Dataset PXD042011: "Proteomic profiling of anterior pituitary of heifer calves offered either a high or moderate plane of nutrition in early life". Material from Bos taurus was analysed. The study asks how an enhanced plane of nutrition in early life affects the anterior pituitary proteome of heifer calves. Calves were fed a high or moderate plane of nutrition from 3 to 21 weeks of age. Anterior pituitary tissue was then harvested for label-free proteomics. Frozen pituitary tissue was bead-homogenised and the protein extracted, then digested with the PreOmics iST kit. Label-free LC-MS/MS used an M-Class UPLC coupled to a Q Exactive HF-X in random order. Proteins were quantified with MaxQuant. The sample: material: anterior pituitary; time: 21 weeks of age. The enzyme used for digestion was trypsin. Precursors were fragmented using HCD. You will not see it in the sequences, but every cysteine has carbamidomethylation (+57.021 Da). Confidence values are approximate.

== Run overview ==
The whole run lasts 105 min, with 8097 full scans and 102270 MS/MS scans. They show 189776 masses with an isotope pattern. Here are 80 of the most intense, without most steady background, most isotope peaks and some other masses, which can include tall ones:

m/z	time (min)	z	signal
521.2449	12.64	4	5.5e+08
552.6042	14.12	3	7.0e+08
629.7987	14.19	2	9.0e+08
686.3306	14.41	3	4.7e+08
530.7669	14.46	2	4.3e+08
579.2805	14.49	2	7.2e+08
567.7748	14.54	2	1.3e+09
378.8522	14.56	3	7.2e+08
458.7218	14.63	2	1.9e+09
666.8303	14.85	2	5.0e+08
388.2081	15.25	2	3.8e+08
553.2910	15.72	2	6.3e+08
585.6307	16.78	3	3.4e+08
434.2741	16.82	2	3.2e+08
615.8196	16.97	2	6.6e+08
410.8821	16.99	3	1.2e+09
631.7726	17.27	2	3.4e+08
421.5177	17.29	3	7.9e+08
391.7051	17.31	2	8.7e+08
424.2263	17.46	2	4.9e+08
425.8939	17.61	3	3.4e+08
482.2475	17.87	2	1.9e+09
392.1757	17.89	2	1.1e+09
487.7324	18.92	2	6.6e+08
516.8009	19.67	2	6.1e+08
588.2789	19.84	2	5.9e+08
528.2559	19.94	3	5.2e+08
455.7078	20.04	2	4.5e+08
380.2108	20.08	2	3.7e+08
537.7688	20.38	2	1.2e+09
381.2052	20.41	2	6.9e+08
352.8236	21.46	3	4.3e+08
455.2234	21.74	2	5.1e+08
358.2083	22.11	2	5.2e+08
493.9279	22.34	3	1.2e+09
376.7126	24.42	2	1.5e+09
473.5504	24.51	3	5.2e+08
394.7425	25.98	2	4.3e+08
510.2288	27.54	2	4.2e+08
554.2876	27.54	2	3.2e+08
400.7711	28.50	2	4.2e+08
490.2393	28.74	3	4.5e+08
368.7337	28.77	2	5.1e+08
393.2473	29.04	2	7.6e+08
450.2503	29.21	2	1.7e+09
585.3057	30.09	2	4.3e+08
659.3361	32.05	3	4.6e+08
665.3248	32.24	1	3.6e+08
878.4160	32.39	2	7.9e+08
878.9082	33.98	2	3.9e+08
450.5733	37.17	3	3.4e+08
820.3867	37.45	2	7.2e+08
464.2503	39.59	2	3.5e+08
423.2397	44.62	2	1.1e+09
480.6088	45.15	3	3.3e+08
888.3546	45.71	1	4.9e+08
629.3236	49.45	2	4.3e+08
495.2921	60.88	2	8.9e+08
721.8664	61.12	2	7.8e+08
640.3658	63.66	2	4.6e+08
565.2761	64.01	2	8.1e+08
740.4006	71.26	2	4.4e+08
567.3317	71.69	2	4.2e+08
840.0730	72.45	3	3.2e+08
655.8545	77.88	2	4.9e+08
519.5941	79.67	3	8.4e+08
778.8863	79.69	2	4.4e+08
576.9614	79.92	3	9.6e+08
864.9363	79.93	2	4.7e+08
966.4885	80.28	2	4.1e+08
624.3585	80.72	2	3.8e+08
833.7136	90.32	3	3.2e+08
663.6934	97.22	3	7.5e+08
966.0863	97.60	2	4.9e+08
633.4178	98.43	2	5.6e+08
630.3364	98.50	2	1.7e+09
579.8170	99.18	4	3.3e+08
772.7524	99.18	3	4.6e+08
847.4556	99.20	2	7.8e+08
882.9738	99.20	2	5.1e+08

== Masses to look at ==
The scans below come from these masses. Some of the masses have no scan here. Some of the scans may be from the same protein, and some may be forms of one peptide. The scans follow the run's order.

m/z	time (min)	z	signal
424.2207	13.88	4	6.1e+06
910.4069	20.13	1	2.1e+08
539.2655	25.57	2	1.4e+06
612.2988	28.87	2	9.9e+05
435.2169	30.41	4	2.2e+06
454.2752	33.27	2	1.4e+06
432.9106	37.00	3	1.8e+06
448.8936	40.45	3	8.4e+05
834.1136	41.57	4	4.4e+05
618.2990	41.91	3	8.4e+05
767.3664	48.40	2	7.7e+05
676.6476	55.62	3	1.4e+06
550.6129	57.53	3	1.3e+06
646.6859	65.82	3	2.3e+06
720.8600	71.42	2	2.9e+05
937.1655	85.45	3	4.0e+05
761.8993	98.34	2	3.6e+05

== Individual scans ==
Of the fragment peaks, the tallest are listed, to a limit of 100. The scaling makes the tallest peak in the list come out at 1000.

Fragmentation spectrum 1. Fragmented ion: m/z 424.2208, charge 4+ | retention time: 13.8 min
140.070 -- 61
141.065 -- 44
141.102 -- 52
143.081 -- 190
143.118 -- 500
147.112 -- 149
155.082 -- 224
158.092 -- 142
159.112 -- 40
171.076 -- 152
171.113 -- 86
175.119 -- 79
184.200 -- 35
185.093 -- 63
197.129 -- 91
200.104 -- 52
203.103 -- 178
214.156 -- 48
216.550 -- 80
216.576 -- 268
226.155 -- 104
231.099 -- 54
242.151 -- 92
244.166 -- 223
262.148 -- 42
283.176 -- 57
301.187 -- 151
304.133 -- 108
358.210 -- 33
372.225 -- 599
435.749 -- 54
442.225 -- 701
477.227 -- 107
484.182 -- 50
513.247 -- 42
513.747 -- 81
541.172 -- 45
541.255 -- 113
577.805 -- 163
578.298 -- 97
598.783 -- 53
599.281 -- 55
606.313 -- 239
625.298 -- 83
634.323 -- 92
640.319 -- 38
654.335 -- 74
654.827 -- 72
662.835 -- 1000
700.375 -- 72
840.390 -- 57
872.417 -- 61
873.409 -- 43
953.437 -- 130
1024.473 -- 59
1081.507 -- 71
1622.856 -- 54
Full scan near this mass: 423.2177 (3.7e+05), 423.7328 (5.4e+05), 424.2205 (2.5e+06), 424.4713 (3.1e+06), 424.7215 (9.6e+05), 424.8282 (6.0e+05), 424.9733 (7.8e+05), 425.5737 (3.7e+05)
Proposed peptide: unidentified

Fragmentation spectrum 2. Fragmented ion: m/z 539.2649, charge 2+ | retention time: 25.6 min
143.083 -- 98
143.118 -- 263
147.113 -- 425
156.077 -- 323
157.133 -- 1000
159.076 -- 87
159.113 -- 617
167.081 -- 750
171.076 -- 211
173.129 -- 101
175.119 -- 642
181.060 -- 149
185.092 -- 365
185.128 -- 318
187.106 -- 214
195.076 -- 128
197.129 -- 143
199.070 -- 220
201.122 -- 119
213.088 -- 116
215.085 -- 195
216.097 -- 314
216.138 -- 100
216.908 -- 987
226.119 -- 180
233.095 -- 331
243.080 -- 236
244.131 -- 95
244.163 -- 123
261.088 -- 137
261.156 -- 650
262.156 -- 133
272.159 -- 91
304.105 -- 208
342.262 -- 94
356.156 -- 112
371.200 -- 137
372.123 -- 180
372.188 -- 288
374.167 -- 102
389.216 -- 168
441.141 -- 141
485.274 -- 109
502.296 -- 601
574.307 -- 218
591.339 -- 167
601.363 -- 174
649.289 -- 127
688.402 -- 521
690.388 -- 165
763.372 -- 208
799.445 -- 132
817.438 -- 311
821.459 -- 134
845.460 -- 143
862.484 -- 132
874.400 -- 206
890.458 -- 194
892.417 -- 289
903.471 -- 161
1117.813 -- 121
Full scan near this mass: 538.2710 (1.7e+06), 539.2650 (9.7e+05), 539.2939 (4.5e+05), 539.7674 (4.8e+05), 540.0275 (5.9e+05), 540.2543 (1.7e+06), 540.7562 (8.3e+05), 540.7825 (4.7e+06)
Proposed peptide: EMESVLQNK - 0.99
Source protein: Secernin-3 (SCRN3, Q17QS0)
Identified fragments: y1 147.113 | a2 233.095 | b2-H2O 243.080 | y2-NH3 244.131 | b2 261.088 | y2 261.156 | y3-H2O 371.200 | b3-H2O 372.123 | y3-NH3 372.188 | y3 389.216 | y4-NH3 485.274 | y4 502.296 | y5 601.363 | y6 688.402 | y7-H2O 799.445 | y7 817.438

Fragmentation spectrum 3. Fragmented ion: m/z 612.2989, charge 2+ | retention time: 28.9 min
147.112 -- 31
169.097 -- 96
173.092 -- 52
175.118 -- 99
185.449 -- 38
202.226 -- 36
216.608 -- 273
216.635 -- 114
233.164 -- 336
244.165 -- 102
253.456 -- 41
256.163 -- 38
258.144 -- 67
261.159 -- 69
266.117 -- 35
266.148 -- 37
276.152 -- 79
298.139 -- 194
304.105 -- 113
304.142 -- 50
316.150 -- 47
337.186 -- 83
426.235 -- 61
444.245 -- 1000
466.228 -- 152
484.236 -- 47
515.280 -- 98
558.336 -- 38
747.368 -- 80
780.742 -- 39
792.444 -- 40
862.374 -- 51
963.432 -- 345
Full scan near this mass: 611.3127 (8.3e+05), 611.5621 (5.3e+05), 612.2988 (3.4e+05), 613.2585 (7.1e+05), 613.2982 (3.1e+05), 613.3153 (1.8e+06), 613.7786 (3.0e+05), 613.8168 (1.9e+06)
Proposed peptide: FITDNTVEER - 0.80; else something else - 0.20
Source protein: SWI/SNF related, matrix associated, actin dependent regulator of chromatin, subfamily a, member 5 (SMARCA5, A0A3Q1M384), if the peptide is right
Identified fragments: y1 175.118 | a2 233.164 | b2 261.159 | y6 747.368 | y7 862.374 | y8 963.432

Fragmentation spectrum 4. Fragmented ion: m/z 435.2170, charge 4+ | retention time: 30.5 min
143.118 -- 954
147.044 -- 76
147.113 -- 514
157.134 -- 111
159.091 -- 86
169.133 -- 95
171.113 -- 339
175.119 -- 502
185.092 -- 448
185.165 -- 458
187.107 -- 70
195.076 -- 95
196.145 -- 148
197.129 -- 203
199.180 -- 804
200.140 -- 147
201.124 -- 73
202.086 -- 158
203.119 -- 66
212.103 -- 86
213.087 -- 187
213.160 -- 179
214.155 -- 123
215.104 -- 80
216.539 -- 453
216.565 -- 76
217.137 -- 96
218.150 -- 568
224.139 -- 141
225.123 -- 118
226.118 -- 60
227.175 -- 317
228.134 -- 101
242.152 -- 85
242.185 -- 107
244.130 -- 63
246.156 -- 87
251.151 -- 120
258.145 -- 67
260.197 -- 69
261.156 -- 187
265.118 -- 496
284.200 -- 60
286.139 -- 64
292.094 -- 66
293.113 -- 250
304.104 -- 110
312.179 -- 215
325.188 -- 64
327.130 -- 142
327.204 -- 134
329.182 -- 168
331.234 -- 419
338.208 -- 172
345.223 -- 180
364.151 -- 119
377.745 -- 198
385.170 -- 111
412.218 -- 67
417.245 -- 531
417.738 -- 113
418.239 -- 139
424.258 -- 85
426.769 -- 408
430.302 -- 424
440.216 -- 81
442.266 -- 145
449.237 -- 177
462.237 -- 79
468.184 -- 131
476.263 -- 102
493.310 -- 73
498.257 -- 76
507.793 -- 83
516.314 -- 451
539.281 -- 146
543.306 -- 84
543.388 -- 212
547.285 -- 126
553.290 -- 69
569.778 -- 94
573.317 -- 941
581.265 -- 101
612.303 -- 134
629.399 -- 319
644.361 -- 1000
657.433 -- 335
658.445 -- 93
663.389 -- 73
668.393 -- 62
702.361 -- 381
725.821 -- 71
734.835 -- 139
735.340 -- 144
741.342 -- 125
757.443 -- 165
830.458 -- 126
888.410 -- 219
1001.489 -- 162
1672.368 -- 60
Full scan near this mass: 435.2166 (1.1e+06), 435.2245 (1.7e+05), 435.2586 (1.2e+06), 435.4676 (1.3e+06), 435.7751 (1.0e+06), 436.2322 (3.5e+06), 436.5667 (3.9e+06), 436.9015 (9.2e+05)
Proposed peptide: VAVDSQHLFEYHHR - 0.99
Source protein: Galectin-9 (LGALS9, Q3MHZ8)
Identified fragments: a2 143.118 | b2 171.113 | y1 175.119 | y3++ 225.123 | a3 242.185 | y2 312.179 | y3 449.237 | y8++ 569.778 | y4 612.303 | y11-H2O++ 725.821 | y11++ 734.835 | y11++ isotope 735.340 | y5 741.342 | y6 888.410 | y7 1001.489
Probable second peptide in the scan: DPNIVIAK (2+, m/z 435.26): y1 147.113 | b2 213.087 | y2 218.150 | b3 327.130 | y3 331.234 | y4 430.302 | b4 440.216 | b5 539.281 | y5 543.388 | y6 657.433

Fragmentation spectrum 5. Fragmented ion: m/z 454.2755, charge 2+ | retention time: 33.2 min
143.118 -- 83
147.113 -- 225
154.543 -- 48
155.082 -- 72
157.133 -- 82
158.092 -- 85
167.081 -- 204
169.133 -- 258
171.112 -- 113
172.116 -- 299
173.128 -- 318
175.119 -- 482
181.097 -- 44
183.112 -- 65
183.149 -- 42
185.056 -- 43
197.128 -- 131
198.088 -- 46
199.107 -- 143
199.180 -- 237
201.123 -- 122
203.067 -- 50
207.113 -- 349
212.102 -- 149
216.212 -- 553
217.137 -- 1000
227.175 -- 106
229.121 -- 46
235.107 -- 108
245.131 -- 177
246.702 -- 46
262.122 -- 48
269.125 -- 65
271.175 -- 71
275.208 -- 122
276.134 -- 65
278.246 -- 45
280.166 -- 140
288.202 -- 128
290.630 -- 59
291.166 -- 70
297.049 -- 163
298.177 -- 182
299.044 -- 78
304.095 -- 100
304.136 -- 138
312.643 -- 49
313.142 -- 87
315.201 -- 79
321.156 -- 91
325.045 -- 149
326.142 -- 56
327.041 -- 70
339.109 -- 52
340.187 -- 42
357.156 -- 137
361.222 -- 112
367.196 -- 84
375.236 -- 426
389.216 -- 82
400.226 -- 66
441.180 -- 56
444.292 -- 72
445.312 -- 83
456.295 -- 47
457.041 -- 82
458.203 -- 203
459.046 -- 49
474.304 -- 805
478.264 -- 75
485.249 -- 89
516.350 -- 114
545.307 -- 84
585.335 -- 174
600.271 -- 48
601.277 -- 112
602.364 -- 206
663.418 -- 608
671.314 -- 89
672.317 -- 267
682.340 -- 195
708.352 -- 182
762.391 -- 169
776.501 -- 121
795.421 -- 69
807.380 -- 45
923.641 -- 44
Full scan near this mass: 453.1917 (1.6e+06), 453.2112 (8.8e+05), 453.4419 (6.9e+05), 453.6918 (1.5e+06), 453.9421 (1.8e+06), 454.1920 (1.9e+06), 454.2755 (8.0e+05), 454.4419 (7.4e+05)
Proposed peptide: MIFAGIKK - 0.85; else MIFAGLKK - 0.15
These differ only by I and L, which have the same mass.
Source protein: Cytochrome c (CYCS, P62894) (or a close relative)
Identified fragments under the best match: y1 147.113 | a2 217.137 | b2 245.131 | y2 275.208 | y4 445.312 | y5 516.350 | y6 663.418 | y7 776.501

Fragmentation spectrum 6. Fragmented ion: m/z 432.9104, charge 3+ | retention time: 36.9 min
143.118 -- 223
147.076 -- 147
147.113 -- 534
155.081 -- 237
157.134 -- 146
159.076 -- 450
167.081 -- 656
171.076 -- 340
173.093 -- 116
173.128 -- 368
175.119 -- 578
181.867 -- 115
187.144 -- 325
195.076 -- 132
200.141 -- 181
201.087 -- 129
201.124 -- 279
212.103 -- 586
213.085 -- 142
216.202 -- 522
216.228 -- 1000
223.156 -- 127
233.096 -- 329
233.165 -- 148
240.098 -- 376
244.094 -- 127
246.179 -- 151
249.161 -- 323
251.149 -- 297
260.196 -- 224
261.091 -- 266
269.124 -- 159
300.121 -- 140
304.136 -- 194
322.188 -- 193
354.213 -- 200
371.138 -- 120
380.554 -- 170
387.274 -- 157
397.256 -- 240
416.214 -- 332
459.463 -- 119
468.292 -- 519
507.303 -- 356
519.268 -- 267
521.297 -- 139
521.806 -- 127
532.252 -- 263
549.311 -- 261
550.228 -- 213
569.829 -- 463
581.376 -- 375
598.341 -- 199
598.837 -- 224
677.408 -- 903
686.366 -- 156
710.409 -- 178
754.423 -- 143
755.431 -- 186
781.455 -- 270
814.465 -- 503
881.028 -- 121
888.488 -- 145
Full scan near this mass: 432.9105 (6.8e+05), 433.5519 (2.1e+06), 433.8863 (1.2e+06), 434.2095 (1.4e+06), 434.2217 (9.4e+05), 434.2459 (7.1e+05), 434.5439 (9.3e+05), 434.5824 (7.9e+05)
Proposed peptide: TGPNLHGLFGRK - 0.99
Source protein: Cytochrome c (CYCS, P62894)
Identified fragments: y1 147.113 | b2 159.076 | int. GPN 269.124 | y4 507.303 | int. PNLHG 519.268 | y9++ 521.297 | y10++ 569.829 | y11++ 598.341 | y11++ isotope 598.837 | y6 677.408 | y7 814.465

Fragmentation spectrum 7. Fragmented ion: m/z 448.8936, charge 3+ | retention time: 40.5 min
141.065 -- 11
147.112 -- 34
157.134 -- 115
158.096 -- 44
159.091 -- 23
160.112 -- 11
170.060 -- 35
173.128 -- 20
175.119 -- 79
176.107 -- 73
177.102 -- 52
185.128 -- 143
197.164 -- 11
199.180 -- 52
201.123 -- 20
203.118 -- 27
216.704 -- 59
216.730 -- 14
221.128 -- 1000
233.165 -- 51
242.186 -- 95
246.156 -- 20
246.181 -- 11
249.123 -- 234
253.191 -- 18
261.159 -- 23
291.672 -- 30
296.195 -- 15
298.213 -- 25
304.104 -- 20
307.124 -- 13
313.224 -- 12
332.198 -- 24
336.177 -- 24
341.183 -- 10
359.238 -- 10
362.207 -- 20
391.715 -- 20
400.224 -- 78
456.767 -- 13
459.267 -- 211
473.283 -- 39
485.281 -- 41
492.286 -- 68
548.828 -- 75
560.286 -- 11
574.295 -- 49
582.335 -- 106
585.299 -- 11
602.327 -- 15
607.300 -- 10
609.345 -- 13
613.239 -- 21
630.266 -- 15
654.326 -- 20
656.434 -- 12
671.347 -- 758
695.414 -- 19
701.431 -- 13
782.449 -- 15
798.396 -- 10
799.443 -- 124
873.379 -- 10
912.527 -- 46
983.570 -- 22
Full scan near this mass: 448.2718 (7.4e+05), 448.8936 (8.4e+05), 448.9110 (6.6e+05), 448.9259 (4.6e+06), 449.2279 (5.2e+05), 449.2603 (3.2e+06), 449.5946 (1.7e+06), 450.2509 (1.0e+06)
Proposed peptide: WGRDDIENIAR - 0.90
Source protein: SWI/SNF related, matrix associated, actin dependent regulator of chromatin, subfamily a, member 5 (SMARCA5, A0A3Q1M384)
Identified fragments: immonium W 159.091 | y1 175.119 | y2 246.156 | b5-NH3++ 307.124 | y3 359.238 | y4 473.283 | y5-NH3 585.299 | y5 602.327 | b5-NH3 613.239 | b5 630.266

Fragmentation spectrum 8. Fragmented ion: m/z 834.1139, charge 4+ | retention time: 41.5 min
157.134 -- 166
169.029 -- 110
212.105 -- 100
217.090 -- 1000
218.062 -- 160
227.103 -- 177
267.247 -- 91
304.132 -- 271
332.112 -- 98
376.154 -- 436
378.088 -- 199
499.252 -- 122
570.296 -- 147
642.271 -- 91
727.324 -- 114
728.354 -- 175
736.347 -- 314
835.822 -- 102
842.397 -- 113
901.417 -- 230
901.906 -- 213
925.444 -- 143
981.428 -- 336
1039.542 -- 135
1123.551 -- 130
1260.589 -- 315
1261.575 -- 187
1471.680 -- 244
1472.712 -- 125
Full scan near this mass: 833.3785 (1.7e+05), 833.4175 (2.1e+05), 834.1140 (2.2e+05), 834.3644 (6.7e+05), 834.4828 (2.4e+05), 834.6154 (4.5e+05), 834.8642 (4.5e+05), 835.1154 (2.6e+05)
Proposed peptide: TPGTAAASAGGTADDGACGCLPNPGTFEECHRK - 0.90
Source protein: Mitochondrial import receptor subunit TOM40 homolog (TOMM40, Q1LZB5)
Identified fragments: b6 499.252 | b7 570.296 | y12-H2O++ 727.324 | b9 728.354 | y12++ 736.347 | b11 842.397 | y15++ 901.417 | b12-H2O 925.444 | y16++ 981.428 | y10 1260.589 | y12 1471.680

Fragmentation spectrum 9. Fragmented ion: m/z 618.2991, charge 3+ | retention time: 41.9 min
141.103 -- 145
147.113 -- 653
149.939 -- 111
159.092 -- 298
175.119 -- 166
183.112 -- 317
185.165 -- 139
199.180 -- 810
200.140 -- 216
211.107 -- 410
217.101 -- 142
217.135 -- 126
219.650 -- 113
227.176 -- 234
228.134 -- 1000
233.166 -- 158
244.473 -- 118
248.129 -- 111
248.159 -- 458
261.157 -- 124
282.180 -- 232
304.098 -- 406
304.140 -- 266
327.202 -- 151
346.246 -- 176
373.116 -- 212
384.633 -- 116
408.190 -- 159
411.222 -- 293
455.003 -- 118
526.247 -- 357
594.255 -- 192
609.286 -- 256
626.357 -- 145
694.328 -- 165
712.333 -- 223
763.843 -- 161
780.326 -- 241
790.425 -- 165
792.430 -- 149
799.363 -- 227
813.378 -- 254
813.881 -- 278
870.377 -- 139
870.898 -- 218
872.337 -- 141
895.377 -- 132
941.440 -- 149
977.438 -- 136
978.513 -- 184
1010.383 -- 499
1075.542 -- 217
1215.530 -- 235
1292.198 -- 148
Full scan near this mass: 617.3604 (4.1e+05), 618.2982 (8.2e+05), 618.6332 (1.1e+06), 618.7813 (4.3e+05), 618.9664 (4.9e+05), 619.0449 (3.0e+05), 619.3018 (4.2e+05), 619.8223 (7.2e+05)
Proposed peptide: LNVIRNDNDSWDYTK - 0.99
Source protein: Heterogeneous nuclear ribonucleoprotein L-like (HNRPLL, Q08E28)
Identified fragments: y1 147.113 | immonium W 159.092 | a2 200.140 | b2-NH3 211.107 | b2 228.134 | y2 248.159 | b3 327.202 | y3 411.222 | y4 526.247 | y5 712.333 | y12++ 763.843 | y6 799.363 | y13++ 813.378 | y13++ isotope 813.881

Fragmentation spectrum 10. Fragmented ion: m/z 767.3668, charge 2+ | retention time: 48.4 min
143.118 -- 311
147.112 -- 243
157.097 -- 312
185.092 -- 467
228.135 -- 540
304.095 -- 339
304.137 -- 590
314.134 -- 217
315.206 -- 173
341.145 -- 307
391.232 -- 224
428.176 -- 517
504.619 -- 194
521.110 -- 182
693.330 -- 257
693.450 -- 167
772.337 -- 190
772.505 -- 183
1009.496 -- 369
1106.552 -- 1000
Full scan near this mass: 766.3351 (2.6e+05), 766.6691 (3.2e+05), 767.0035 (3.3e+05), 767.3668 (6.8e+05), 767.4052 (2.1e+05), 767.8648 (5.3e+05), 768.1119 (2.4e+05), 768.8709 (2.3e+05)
Proposed peptide: SPENPPVSGYDIMK - 0.90
Source protein: Myosin phosphatase Rho-interacting protein (M-RIP, A7Z032)
Identified fragments: y1 147.112 | a2 157.097 | b2 185.092 | b3 314.134 | int. PEN 341.145 | y3 391.232 | b4 428.176 | y9 1009.496 | y10 1106.552

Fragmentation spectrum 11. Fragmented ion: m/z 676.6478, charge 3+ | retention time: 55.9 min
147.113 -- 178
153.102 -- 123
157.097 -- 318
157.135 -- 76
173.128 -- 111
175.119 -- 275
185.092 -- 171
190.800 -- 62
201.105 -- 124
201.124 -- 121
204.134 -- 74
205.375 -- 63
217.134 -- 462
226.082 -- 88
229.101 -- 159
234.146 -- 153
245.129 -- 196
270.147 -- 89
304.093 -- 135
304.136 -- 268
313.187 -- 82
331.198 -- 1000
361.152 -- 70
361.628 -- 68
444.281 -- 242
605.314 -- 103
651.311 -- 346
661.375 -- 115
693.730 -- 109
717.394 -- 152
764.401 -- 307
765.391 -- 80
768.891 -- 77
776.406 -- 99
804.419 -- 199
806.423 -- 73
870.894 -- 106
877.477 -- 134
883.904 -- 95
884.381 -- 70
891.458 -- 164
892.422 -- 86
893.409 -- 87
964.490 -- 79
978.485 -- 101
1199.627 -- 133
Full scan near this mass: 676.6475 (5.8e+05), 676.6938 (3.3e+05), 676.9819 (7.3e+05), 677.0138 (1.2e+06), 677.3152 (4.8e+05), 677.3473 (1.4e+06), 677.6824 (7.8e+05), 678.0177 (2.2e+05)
Proposed peptide: no peptide assigned
Several fragments fit a peptide of similar m/z: IADDHVILSSSSSCLLPSK (3+, m/z 677.01): y1 147.113 | y2 234.146 | y3 331.198 | y4 444.281 | b6 651.311 | y6 717.394 | b8 877.477 | y8 891.458

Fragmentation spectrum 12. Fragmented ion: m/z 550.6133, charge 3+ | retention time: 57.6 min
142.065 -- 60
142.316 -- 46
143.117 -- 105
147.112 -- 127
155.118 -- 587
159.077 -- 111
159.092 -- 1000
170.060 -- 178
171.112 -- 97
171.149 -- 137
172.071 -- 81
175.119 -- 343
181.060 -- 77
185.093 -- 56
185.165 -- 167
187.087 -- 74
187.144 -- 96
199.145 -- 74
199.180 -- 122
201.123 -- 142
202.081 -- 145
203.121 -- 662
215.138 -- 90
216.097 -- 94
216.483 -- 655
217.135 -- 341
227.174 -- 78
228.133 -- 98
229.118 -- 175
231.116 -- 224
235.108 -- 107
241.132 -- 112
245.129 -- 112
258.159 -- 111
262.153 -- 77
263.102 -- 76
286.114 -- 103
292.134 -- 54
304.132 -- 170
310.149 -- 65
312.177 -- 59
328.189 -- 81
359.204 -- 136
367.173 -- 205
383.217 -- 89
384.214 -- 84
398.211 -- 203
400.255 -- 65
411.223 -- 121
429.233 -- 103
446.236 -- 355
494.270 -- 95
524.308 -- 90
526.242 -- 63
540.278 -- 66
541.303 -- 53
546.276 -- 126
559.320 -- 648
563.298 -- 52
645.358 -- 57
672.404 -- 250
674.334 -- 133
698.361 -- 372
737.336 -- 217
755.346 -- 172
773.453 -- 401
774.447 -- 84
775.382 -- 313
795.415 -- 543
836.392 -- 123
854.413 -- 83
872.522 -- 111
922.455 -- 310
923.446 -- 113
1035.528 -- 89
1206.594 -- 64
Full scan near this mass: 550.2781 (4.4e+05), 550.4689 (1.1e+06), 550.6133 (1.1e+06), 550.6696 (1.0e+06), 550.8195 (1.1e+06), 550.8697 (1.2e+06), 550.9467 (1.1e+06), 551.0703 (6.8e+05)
Proposed peptide: VMVNGNLFTQYAHR - 0.99
Source protein: Galectin-9 (LGALS9, Q3MHZ8)
Identified fragments: y1 175.119 | a2 203.121 | b2 231.116 | y2 312.177 | y3 383.217 | y4 546.276 | y5 674.334 | y6 775.382 | y7 922.455 | y8 1035.528 | y10 1206.594

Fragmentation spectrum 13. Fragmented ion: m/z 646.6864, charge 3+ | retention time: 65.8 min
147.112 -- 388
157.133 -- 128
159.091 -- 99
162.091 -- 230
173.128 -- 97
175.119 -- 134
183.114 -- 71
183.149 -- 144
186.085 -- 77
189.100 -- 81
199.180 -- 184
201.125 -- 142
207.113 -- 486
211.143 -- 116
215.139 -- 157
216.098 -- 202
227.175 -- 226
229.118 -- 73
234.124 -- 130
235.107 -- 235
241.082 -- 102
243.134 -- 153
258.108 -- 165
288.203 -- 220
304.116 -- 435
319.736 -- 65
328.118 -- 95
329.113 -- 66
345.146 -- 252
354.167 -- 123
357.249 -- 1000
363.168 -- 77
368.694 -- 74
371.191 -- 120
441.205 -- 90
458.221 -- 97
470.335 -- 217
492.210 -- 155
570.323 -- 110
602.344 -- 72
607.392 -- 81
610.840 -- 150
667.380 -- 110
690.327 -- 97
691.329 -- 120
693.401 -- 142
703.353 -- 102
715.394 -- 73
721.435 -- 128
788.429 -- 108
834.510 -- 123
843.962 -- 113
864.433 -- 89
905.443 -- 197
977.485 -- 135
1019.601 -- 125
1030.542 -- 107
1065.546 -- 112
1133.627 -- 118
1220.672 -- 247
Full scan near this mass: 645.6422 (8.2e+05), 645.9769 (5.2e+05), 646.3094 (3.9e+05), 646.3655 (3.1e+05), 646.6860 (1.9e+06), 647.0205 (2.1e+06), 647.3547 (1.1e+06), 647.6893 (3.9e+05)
Proposed peptide: FSQELLSNGQLNHLPLK - 0.99
Source protein: Nucleolar transcription factor 1 (UBTF, F1MCZ7)
Identified fragments: y1 147.112 | a2 207.113 | b2 235.107 | y3 357.249 | b3 363.168 | int. QEL 371.191 | int. SQEL 458.221 | y4 470.335 | b4 492.210 | y5 607.392 | y11++ 610.840 | y12++ 667.380 | y6 721.435 | y7 834.510 | y15-NH3++ 843.962 | y9 1019.601 | y10 1133.627 | y11 1220.672

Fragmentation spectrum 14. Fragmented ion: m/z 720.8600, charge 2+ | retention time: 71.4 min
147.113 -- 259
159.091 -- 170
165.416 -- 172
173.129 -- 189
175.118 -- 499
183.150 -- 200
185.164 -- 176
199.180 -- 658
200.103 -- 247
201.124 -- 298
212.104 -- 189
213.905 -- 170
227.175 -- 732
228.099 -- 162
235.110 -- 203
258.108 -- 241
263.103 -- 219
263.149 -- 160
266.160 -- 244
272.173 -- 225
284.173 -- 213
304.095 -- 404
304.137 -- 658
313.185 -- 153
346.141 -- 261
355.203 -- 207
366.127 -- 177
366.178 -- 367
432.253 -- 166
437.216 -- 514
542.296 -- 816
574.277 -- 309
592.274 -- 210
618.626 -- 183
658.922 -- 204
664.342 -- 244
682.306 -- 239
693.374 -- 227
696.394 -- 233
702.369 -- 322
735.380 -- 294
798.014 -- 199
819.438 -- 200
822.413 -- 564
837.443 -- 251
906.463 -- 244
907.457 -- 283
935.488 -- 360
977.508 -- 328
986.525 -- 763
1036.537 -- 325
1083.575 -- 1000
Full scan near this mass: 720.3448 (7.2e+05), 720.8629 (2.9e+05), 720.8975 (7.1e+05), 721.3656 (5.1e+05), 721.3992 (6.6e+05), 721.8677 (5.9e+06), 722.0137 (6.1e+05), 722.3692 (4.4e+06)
Proposed peptide: EGAFTLSAMTSGIR - 0.99
Source protein: Myosin phosphatase Rho-interacting protein (M-RIP, A7Z032)
Identified fragments: y1 175.118 | b3 258.108 | y4 432.253 | y6 664.342 | y7 735.380 | y8 822.413 | y9 935.488 | y10 1036.537

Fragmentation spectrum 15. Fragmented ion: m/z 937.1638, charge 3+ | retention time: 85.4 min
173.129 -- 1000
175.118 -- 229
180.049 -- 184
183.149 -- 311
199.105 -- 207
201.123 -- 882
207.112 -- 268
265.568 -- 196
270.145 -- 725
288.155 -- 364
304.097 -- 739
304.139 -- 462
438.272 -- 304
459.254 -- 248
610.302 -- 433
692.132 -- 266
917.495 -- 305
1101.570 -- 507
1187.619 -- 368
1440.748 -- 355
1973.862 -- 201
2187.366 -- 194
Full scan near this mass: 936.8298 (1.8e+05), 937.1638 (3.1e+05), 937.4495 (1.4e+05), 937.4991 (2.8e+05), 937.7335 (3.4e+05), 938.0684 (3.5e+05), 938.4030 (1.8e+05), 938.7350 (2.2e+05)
Proposed peptide: SLSFPILNPALSQPNQPSPPLPGSHGR picked at isotope +1 - 0.90
Source protein: Ring finger protein 214 (RNF214, A0AAA9TSF9)
Identified fragments: a2 173.129 | y1 175.118 | b2 201.123 | b3-H2O 270.145 | b3 288.155 | int. PILN 438.272 | y9++ 459.254 | y6 610.302 | y9 917.495 | y11 1101.570 | y23++ 1187.619 | y14 1440.748

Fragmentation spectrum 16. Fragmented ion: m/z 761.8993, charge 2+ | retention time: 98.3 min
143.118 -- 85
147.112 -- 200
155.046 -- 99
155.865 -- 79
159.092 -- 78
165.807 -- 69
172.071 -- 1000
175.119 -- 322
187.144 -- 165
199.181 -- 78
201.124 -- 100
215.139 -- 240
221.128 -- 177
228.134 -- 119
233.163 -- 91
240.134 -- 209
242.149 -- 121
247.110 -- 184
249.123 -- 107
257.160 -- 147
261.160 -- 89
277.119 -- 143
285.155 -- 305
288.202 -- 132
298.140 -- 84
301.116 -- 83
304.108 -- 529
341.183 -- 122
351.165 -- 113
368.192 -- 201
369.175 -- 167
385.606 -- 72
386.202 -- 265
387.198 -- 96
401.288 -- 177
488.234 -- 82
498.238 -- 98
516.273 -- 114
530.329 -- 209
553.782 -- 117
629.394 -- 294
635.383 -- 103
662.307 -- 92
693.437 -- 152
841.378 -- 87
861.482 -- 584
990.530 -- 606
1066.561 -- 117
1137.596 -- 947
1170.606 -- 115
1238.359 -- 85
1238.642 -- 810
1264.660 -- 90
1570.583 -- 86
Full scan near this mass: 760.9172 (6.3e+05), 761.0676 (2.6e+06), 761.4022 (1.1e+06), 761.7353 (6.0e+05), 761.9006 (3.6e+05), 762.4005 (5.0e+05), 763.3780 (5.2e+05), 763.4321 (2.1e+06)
Proposed peptide: GNITFETMVEILR - 0.99
Source protein: Secernin-3 (SCRN3, Q17QS0)
Identified fragments: b2-NH3 155.046 | b2 172.071 | y1 175.119 | int. IT-CO 187.144 | int. IT 215.139 | int. TF-CO 221.128 | int. NI 228.134 | int. TF 249.123 | a3 257.160 | int. FE 277.119 | b3 285.155 | y2 288.202 | b4-H2O 368.192 | b4-NH3 369.175 | b4 386.202 | y3 401.288 | y4 530.329 | y5 629.394 | b6 662.307 | y7 861.482 | y8 990.530 | y9 1137.596 | y10 1238.642

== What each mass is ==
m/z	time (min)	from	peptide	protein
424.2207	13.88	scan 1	unknown	-
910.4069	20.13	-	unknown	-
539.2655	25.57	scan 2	EMESVLQNK	SCRN3
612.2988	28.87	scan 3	FITDNTVEER (uncertain)	SMARCA5, if the peptide is right
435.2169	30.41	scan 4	VAVDSQHLFEYHHR	LGALS9
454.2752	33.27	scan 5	MIFAGIKK	CYCS (or a close relative)
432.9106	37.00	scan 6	TGPNLHGLFGRK	CYCS
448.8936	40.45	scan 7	WGRDDIENIAR	SMARCA5
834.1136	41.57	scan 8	TPGTAAASAGGTADDGACGCLPNPGTFEECHRK	TOMM40
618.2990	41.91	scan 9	LNVIRNDNDSWDYTK	HNRPLL
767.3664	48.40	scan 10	SPENPPVSGYDIMK	M-RIP
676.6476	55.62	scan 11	unknown	-
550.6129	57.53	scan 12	VMVNGNLFTQYAHR	LGALS9
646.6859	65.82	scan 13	FSQELLSNGQLNHLPLK	UBTF
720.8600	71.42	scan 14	EGAFTLSAMTSGIR	M-RIP
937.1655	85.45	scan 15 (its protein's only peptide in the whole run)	SLSFPILNPALSQPNQPSPPLPGSHGR picked at isotope +1	RNF214 (rests on one peptide)
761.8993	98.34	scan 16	GNITFETMVEILR	SCRN3

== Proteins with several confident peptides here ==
- Scans 2 and 16: 2 peptides of Secernin-3 (SCRN3, Q17QS0). These scans cover residues 252-264 and 386-394 of its 422 residues.
- Scans 4 and 12: 2 peptides of Galectin-9 (LGALS9, Q3MHZ8). These scans cover residues 112-125 and 319-332 of its 355 residues.
- Scans 5 and 6: 2 peptides of Cytochrome c (CYCS, P62894). These scans cover residues 29-40 and 81-88 of its 105 residues. 1 of the peptides could also come from a close relative.
- Scans 10 and 14: 2 peptides of Myosin phosphatase Rho-interacting protein (M-RIP, A7Z032). These scans cover residues 450-463 and 958-971 of its 1006 residues.